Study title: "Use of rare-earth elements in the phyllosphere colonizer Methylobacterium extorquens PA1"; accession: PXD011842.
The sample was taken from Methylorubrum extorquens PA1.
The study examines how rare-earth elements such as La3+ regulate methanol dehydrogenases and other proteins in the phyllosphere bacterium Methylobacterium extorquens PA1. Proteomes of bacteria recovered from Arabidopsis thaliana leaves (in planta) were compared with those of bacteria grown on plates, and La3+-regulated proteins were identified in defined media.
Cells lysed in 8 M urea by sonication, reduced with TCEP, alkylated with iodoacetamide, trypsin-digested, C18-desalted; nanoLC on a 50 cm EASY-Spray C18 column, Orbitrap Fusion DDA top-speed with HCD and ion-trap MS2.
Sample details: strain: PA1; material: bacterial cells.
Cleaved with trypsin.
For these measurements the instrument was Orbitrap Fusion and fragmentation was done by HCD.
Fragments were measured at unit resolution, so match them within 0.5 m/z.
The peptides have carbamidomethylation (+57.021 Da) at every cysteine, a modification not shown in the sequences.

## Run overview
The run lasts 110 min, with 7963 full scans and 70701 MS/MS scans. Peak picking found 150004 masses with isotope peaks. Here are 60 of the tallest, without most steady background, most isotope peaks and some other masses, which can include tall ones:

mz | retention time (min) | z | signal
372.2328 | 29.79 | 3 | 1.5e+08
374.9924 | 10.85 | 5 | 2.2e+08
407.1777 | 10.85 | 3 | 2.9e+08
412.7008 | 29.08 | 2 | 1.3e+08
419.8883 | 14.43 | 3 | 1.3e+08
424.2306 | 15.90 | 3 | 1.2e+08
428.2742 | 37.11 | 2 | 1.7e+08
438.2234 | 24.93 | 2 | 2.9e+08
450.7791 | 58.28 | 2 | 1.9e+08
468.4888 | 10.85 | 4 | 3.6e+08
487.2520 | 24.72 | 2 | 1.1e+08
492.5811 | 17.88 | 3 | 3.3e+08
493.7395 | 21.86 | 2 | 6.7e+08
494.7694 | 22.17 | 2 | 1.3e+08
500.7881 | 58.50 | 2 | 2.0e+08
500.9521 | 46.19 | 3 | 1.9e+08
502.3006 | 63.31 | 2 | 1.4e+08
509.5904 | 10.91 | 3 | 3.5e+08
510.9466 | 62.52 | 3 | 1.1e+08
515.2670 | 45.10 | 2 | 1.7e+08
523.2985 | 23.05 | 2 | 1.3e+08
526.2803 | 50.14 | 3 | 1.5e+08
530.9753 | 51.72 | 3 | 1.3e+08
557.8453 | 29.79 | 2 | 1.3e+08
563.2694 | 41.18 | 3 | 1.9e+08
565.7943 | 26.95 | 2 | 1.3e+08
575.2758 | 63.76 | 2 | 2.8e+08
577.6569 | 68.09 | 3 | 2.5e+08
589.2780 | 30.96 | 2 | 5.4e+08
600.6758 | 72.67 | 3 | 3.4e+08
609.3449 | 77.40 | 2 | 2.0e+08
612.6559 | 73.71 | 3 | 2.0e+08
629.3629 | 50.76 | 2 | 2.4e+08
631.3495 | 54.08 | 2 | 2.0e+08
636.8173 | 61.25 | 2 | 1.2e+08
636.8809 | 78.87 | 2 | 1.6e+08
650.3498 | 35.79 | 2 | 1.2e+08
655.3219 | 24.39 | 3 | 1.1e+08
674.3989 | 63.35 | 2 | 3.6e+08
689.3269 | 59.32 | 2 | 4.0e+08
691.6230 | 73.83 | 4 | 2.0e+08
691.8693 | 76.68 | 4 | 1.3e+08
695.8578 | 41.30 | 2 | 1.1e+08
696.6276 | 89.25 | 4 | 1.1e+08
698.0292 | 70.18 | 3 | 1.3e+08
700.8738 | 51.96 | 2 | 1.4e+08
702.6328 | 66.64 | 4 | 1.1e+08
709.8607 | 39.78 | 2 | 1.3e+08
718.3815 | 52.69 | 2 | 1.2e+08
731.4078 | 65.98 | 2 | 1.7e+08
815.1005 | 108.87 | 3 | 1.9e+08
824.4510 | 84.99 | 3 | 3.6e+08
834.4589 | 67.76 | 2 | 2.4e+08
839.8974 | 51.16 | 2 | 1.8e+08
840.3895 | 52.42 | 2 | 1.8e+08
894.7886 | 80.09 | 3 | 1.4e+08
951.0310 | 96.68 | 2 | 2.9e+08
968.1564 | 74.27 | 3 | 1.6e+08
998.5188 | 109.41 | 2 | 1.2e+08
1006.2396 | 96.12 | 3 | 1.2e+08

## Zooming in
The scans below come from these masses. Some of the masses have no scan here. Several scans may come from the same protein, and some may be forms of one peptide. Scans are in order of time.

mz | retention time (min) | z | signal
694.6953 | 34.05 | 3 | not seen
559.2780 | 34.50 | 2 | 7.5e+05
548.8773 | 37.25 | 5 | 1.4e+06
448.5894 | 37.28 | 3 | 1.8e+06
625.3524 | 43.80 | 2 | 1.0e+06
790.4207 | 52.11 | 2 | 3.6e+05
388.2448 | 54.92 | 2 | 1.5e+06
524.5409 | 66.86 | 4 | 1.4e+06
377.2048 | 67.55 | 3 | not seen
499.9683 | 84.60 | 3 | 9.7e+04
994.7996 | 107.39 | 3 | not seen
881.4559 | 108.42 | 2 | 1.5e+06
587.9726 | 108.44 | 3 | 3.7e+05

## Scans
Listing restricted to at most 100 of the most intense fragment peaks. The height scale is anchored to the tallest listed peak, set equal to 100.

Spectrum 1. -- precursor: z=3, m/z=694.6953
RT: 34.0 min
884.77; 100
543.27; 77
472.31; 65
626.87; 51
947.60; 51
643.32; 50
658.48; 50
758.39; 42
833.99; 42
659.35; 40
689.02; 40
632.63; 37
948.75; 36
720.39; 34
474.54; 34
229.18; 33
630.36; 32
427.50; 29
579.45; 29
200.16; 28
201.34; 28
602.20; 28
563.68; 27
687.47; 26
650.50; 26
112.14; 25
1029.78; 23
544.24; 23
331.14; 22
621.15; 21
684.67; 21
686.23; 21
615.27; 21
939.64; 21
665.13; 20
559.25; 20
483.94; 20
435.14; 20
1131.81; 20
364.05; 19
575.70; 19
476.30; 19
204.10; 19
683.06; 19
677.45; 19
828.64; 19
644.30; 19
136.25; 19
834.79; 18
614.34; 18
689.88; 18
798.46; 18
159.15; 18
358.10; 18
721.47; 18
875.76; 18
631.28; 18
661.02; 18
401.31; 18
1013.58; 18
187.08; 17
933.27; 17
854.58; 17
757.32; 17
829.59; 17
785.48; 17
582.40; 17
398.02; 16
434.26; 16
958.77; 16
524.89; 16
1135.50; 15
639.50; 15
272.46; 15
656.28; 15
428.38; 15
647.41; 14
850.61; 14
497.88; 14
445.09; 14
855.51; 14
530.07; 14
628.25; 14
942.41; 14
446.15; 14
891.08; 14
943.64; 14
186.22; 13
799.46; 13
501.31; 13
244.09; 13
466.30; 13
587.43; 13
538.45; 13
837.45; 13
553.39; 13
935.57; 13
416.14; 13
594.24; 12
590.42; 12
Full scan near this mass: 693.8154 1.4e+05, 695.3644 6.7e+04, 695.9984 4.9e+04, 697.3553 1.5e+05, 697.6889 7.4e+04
Identified fragments: 136.25 = Imm-Y, 159.15 = a2, 187.08 = b2, 416.14 = b4, 474.54 = y8^2+, 476.30 = b10^2+, 524.89 = b11^2+, 579.45 = y4, 643.32 = b6 or y12^2+, 650.50 = y5, 689.02 = prec-H2O^3+, 720.39 = y14^2+, 798.46 = y15^2+, 833.99 = y16^2+ or b17^2+, 837.45 = b9-NH3, 850.61 = y7, 854.58 = b9, 884.77 = y17^2+, 947.60 = y8, 1131.81 = y10, 1135.50 = b12
Best hit: DAQTARPGGPPSPEAAYLRK
Est. probability: 0.99
Also possible: -
Source protein: DUF4159 domain-containing protein (KEC54_08460, A0AAX3WLJ7, Methylorubrum extorquens)

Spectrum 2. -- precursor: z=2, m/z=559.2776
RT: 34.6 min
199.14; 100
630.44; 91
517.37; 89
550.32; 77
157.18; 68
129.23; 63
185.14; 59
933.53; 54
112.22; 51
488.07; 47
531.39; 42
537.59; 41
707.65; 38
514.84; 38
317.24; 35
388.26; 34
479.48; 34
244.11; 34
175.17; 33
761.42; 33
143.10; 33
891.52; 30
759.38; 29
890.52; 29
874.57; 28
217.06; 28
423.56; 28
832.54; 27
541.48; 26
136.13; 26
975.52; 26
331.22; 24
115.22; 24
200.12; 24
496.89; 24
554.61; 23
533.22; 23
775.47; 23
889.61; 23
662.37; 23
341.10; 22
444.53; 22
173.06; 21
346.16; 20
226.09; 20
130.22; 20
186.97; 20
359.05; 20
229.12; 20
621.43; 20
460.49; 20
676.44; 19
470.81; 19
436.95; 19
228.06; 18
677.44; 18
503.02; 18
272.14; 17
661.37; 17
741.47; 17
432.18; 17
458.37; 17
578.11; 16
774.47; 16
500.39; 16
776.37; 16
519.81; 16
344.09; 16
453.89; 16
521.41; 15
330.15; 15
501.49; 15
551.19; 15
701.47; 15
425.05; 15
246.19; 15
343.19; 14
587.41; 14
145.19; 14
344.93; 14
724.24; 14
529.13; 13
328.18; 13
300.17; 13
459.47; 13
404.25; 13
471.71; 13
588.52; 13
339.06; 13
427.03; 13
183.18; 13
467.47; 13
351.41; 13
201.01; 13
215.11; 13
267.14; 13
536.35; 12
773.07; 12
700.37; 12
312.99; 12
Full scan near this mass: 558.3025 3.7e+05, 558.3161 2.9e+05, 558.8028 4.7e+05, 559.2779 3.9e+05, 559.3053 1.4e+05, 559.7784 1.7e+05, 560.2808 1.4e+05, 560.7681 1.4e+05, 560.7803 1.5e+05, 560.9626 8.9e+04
Identified fragments: 115.22 = a2, 143.10 = b2, 157.18 = y1-H2O, 175.17 = y1, 226.09 = b3-H2O, 229.12 = y2-NH3, 244.11 = b3, 246.19 = y2, 300.17 = y3-NH3, 317.24 = y3, 331.22 = a4, 341.10 = b4-H2O, 388.26 = y4, 517.37 = y5, 550.32 = prec-H2O^2+, 630.44 = y6, 741.47 = y7-H2O, 759.38 = y7, 874.57 = y8, 975.52 = y9
Best hit: AATDEIEAAAR
Est. probability: 0.99
Also possible: -
Source protein: DUF4159 domain-containing protein (KEC54_08460, A0AAX3WLJ7, Methylorubrum extorquens)

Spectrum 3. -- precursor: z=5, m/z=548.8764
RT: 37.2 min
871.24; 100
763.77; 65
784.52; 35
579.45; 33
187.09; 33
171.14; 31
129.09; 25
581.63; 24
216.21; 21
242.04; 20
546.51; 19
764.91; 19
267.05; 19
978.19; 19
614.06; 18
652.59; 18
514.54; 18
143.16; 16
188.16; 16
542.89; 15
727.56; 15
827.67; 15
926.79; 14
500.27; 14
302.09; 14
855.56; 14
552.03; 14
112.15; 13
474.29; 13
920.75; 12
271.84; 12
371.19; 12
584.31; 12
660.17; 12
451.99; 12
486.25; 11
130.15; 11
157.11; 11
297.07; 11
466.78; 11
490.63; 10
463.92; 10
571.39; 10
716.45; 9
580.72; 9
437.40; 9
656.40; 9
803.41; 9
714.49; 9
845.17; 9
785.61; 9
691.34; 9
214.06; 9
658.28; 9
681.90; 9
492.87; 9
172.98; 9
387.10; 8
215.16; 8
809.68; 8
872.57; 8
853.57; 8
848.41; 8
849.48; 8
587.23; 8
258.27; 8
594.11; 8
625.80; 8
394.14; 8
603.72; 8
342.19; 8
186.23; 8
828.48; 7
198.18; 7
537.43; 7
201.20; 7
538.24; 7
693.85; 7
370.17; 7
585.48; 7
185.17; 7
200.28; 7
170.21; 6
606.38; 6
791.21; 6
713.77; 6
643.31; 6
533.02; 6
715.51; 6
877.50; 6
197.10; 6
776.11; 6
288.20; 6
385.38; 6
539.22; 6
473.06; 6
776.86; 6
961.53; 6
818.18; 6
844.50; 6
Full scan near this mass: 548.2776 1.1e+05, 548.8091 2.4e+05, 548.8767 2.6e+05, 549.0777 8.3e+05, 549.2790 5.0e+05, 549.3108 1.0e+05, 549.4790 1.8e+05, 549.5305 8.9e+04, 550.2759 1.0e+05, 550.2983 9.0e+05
Identified fragments: nothing assigned
Best hit: no reliable match

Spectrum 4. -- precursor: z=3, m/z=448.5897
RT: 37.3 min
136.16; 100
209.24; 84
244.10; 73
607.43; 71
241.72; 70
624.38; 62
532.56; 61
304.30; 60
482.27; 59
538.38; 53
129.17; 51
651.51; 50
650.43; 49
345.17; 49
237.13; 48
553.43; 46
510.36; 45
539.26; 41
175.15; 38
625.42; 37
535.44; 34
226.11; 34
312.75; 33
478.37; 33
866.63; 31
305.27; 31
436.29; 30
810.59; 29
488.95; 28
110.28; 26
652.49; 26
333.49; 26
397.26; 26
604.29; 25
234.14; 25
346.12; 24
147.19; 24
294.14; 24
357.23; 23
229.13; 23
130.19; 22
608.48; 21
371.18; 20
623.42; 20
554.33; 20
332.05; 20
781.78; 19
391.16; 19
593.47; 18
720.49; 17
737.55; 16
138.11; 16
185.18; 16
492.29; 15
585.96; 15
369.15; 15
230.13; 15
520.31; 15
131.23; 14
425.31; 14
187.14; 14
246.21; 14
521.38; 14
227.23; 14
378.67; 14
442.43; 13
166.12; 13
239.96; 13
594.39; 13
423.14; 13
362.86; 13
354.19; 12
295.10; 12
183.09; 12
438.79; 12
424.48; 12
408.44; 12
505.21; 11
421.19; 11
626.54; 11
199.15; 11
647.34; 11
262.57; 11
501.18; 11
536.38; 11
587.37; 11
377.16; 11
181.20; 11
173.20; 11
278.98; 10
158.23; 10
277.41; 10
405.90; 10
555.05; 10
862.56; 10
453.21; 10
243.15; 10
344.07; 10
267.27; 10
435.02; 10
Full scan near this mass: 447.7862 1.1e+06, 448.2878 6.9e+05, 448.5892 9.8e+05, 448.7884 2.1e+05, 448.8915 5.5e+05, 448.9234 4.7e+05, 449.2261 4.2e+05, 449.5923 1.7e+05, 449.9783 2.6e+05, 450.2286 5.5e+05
Identified fragments: 175.15 = y1, 209.24 = a2, 237.13 = b2, 304.30 = b5^2+, 312.75 = y6^2+, 345.17 = y3, 369.15 = y7^2+, 478.37 = b4, 482.27 = y4, 553.43 = y5, 607.43 = b5, 608.48 = b5 M+1, 624.38 = y6, 720.49 = b6, 737.55 = y7, 862.56 = b8, 866.63 = y8
Best hit: HVLQELAAHAVR
Est. probability: 0.99
Also possible: -
Source protein: PTS IIA-like nitrogen regulatory protein PtsN (ptsN, A0A1P8QU14, Methylorubrum extorquens)

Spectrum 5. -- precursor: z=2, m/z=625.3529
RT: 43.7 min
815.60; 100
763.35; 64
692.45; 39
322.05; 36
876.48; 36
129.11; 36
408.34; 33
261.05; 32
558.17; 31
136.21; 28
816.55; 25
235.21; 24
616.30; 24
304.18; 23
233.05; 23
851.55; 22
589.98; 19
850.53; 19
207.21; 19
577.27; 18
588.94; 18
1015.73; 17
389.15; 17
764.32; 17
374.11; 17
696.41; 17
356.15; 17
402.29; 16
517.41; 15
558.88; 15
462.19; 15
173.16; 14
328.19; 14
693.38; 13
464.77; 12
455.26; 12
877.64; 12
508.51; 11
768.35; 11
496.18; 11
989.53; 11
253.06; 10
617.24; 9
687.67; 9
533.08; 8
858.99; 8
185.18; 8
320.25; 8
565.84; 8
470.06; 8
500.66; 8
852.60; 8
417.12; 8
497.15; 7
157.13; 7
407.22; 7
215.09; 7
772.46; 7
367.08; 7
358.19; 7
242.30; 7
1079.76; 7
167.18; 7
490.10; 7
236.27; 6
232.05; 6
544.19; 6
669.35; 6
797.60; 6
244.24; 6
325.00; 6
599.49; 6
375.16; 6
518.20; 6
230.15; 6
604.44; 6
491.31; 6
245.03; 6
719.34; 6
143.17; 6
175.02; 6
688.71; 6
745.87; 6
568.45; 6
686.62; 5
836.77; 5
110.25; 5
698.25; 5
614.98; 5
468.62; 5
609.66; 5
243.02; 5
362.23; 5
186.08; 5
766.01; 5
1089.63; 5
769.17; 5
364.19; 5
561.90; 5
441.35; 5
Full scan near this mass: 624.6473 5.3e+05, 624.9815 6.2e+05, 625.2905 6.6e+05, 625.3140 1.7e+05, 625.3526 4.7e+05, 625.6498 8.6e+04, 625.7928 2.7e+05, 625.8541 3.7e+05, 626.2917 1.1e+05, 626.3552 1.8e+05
Identified fragments: nothing assigned
Best hit: not identified

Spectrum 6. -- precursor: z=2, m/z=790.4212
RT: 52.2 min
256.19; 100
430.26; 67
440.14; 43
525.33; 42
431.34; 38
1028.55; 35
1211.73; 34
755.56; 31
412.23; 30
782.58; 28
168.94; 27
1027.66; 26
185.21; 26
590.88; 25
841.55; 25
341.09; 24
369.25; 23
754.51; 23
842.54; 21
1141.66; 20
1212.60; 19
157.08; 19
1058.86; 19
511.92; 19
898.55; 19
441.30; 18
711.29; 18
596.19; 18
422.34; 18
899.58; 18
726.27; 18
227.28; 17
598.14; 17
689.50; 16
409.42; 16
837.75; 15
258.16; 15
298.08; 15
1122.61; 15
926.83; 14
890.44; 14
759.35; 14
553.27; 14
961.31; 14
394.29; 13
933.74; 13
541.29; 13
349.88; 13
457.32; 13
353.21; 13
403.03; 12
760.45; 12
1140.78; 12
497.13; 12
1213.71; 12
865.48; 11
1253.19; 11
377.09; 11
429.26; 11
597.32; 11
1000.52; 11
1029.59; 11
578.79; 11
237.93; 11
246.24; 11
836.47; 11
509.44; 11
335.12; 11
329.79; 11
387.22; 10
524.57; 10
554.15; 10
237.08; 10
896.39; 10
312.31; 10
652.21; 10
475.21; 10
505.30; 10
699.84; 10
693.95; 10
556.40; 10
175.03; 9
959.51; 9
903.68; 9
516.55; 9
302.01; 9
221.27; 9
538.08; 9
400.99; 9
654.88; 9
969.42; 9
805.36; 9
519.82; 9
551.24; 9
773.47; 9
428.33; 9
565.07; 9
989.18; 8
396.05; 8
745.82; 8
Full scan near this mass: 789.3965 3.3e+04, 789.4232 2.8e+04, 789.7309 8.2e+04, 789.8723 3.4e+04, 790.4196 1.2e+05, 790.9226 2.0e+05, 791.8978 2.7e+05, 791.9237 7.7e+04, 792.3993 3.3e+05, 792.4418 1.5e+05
Identified fragments: 185.21 = b2, 256.19 = b3, 369.25 = b4, 422.34 = b5-H2O, 430.26 = y4, 440.14 = b5, 525.33 = a6, 553.27 = b6, 754.51 = y7, 841.55 = y8, 898.55 = y9, 1027.66 = y10, 1140.78 = y11, 1211.73 = y12, 1212.60 = y12 M+1
Best hit: SPALALEGSPVQPGEK
Est. probability: 0.99
Also possible: -
Source protein: DUF4159 domain-containing protein (KEC54_08460, A0AAX3WLJ7, Methylorubrum extorquens)

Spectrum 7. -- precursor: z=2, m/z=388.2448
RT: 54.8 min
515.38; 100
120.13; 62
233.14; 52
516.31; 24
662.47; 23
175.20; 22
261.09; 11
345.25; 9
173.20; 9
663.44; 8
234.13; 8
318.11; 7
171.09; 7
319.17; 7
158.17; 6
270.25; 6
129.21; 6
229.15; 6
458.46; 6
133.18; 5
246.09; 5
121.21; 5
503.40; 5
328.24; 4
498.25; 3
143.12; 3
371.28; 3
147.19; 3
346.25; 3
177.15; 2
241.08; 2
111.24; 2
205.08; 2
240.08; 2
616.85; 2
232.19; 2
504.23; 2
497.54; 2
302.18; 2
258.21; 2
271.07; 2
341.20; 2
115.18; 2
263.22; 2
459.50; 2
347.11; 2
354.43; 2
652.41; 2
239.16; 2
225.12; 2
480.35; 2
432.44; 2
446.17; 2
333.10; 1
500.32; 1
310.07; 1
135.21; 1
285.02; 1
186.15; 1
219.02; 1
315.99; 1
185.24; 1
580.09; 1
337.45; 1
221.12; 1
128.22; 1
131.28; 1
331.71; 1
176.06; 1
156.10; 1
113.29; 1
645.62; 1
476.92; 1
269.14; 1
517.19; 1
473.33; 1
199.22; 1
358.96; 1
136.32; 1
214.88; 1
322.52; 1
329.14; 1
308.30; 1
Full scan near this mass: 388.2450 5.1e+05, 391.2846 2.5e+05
Identified fragments: 120.13 = Imm-F, 158.17 = y1-NH3, 175.20 = y1, 229.15 = y2-NH3, 233.14 = a2, 246.09 = y2, 261.09 = b2, 318.11 = b3, 328.24 = y3-NH3, 345.25 = y3, 458.46 = y4, 459.50 = y4 M+1, 498.25 = y5-NH3, 515.38 = y5, 516.31 = y5 M+1, 662.47 = y6, 663.44 = y6 M+1
Best hit: LFGLVAR
Est. probability: 0.99
Also possible: -
Source protein: PTS IIA-like nitrogen regulatory protein PtsN (ptsN, A0A1P8QU14, Methylorubrum extorquens)

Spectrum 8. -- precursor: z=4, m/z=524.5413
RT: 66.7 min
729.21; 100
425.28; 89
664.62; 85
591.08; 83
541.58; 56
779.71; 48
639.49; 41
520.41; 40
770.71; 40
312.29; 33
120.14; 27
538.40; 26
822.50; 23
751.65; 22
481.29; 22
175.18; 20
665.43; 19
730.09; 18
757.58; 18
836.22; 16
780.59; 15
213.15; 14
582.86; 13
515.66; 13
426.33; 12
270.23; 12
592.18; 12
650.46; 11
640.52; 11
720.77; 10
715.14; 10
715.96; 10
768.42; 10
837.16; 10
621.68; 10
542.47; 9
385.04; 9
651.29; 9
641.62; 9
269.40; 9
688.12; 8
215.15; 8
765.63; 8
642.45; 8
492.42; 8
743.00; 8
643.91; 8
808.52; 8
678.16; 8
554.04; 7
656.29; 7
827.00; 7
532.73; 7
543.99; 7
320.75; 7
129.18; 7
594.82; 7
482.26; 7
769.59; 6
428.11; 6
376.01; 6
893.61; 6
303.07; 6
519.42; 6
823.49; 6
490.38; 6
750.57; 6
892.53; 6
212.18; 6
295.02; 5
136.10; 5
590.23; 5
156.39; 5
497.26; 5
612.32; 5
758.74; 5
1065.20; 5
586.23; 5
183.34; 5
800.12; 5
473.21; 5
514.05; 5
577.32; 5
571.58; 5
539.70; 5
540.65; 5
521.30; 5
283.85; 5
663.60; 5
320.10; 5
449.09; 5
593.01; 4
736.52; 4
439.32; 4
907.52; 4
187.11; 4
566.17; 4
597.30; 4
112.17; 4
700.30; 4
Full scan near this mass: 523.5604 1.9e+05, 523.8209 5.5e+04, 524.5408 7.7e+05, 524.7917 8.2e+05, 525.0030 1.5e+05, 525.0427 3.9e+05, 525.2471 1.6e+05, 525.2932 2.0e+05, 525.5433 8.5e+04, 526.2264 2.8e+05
Identified fragments: 120.14 = Imm-F, 129.18 = a1, 175.18 = y1, 213.15 = y3^2+, 270.23 = b2, 312.29 = y2, 385.04 = y6^2+, 425.28 = y3, 426.33 = y3 M+1, 481.29 = b4, 482.26 = b4 M+1, 538.40 = y4, 541.58 = b9^2+, 591.08 = b10^2+, 639.49 = y5, 640.52 = y5 M+1, 664.62 = b11^2+, 729.21 = b12^2+, 751.65 = y12^2+, 768.42 = y6, 770.71 = b13-H2O^2+, 779.71 = b13^2+, 836.22 = b14^2+, 892.53 = b15^2+
Best hit: RLPNLSERDVFETLLHR
Est. probability: 0.99
Also possible: -
Source protein: PTS IIA-like nitrogen regulatory protein PtsN (ptsN, A0A1P8QU14, Methylorubrum extorquens)

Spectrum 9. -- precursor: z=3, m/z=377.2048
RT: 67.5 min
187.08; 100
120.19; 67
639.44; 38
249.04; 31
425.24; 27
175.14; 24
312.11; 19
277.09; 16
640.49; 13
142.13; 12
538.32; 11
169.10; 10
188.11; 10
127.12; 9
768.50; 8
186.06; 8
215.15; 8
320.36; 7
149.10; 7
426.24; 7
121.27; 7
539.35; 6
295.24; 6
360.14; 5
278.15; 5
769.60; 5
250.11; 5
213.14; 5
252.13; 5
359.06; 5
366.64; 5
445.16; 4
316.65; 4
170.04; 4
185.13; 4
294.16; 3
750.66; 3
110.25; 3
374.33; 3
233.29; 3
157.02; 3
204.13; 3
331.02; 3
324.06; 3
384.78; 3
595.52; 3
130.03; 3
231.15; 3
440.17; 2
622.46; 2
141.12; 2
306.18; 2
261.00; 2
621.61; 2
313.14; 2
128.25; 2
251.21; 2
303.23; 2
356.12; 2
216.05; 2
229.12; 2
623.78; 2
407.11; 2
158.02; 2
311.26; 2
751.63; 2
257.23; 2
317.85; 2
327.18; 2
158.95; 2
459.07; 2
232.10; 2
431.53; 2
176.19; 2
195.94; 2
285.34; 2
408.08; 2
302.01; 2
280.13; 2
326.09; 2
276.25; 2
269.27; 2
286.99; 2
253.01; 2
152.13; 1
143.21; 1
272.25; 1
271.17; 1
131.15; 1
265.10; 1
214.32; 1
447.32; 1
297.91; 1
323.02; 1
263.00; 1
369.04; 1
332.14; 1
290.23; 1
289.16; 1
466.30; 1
Against scan 8, this peptide measures about 965.54 Da lighter. Shared peaks include scan 8's y1, y2, y3, y4, y5, y6 and y6^2+.
Identified fragments: 120.19 = Imm-F, 175.14 = y1, 187.08 = a2, 215.15 = b2, 294.16 = y2-H2O, 312.11 = y2, 320.36 = y5^2+, 384.78 = y6^2+, 425.24 = y3, 426.24 = y3 M+1, 538.32 = y4, 639.44 = y5, 640.49 = y5 M+1, 768.50 = y6, 769.60 = y6 M+1
Best hit: DVFETLLHR
Est. probability: 0.90
Also possible: -
Source protein: PTS IIA-like nitrogen regulatory protein PtsN (ptsN, A0A1P8QU14, Methylorubrum extorquens)

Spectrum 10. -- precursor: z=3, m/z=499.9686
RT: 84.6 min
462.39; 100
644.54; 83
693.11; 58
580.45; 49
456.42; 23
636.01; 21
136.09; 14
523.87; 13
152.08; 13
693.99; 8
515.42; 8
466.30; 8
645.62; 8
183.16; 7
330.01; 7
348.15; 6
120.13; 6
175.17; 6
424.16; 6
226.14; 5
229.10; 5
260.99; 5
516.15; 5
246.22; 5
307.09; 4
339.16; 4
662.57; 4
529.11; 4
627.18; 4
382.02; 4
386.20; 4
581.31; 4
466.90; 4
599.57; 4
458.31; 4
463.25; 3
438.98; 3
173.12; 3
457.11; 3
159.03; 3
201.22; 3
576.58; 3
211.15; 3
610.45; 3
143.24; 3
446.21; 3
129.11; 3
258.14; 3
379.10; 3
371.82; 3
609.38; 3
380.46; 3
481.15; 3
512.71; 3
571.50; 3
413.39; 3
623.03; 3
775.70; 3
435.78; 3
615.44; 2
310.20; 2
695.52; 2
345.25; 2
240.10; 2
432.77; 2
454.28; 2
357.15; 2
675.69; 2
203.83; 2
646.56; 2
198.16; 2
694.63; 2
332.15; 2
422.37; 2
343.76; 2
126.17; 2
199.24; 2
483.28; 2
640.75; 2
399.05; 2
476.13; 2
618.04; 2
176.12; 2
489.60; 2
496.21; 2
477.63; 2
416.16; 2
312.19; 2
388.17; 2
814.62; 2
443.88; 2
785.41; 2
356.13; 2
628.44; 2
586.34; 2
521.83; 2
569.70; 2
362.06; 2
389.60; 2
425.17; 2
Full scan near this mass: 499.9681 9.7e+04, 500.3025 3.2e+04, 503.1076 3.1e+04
Compared with scan 7, the neutral mass is about 722.41 Da heavier. Shared peaks include scan 7's y1, y2, y3, y4 and y5.
Identified fragments: 120.13 = Imm-F, 175.17 = y1, 211.15 = b2, 246.22 = y2, 339.16 = b3, 345.25 = y3, 456.42 = y12-H2O^3+, 458.31 = y4, 462.39 = y12^3+, 515.42 = y5, 523.87 = y9^2+, 580.45 = y10^2+, 644.54 = y11^2+, 693.11 = y12^2+
Best hit: LPQLDRLFGLVAR
Est. probability: 0.99
Also possible: -
Source protein: PTS IIA-like nitrogen regulatory protein PtsN (ptsN, A0A1P8QU14, Methylorubrum extorquens)

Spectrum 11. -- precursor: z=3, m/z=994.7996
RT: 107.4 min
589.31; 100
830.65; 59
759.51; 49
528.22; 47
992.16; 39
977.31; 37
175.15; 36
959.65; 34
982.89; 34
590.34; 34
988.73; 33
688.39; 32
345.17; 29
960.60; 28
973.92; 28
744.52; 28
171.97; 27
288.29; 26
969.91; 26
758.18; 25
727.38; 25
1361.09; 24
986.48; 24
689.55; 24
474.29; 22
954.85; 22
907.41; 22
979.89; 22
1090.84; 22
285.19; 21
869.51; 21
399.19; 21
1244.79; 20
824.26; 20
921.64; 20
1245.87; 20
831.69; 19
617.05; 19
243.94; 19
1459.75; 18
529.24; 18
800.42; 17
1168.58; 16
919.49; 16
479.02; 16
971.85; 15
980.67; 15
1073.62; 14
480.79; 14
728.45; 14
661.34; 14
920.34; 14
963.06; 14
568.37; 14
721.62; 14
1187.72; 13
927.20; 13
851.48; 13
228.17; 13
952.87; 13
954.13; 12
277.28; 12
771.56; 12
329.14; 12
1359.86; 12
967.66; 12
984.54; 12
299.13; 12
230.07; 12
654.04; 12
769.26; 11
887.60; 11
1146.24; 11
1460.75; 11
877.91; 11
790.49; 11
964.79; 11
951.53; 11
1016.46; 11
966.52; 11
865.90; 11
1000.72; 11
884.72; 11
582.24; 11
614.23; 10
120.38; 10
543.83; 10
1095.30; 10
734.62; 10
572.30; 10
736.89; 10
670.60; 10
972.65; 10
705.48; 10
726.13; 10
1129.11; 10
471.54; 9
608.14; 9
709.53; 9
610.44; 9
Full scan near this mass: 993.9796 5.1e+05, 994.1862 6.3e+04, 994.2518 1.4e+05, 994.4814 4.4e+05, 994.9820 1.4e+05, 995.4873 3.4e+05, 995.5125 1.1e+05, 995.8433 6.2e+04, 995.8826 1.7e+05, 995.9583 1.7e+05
Identified fragments: nothing assigned
Best hit: none found

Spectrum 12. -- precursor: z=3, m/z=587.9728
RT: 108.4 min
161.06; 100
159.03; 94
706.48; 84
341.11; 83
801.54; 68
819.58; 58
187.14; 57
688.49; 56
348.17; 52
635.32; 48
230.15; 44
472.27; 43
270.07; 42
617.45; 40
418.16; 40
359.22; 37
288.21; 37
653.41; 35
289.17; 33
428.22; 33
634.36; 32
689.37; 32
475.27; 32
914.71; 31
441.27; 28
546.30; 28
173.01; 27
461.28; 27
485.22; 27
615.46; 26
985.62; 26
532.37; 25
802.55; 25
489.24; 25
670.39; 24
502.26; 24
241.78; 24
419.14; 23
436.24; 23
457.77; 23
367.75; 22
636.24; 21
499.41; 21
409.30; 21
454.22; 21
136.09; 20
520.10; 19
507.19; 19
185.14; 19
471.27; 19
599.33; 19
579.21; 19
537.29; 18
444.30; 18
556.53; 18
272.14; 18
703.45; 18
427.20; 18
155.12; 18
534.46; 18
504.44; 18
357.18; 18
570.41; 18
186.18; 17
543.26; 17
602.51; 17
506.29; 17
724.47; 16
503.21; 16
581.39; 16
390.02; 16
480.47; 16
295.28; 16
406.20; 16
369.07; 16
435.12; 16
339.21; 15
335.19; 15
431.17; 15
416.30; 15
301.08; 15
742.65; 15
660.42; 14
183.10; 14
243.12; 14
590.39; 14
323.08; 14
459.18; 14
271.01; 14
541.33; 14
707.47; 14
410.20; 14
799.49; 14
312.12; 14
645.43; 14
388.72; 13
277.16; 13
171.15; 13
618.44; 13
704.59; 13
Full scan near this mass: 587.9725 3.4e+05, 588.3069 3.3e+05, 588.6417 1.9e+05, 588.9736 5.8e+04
Identified fragments: 136.09 = Imm-Y, 161.06 = y2, 187.14 = b2, 272.14 = y3-NH3, 288.21 = b3, 289.17 = y3, 359.22 = b4, 472.27 = b5, 635.32 = b6, 636.24 = b6 M+1, 645.43 = y7, 706.48 = b7, 707.47 = b7 M+1, 801.54 = b16^2+, 819.58 = b8, 985.62 = b10-H2O
Best hit: DATALYALLANGPTTQAA
Est. probability: 0.99
Also possible: -
Source protein: PTS IIA-like nitrogen regulatory protein PtsN (ptsN, A0A1P8QU14, Methylorubrum extorquens)

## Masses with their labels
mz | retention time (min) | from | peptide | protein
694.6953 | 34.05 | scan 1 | DAQTARPGGPPSPEAAYLRK | DUF4159 domain-containing protein (A0AAX3WLJ7)
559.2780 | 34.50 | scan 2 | AATDEIEAAAR | DUF4159 domain-containing protein (A0AAX3WLJ7)
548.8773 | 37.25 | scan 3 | not assigned | -
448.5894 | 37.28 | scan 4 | HVLQELAAHAVR | ptsN
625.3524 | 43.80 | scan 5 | not assigned | -
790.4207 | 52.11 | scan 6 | SPALALEGSPVQPGEK | DUF4159 domain-containing protein (A0AAX3WLJ7)
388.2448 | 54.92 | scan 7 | LFGLVAR | ptsN
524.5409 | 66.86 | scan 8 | RLPNLSERDVFETLLHR | ptsN
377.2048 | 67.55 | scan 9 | DVFETLLHR | ptsN
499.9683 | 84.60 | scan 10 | LPQLDRLFGLVAR | ptsN
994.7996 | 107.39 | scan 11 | not assigned | -
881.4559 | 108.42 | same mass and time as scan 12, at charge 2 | DATALYALLANGPTTQAA | ptsN
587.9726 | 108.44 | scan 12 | DATALYALLANGPTTQAA | ptsN

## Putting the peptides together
- Scans 1, 2 and 6: 3 peptides of DUF4159 domain-containing protein (KEC54_08460, A0AAX3WLJ7, Methylorubrum extorquens). These scans cover residues 116-126, 224-239 and 796-815 of its 945 residues.
- Scans 4, 7, 8, 9, 10 and 12: 6 peptides of PTS IIA-like nitrogen regulatory protein PtsN (ptsN, A0A1P8QU14, Methylorubrum extorquens). These scans cover residues 23-51, 70-82 and 138-155 of its 155 residues.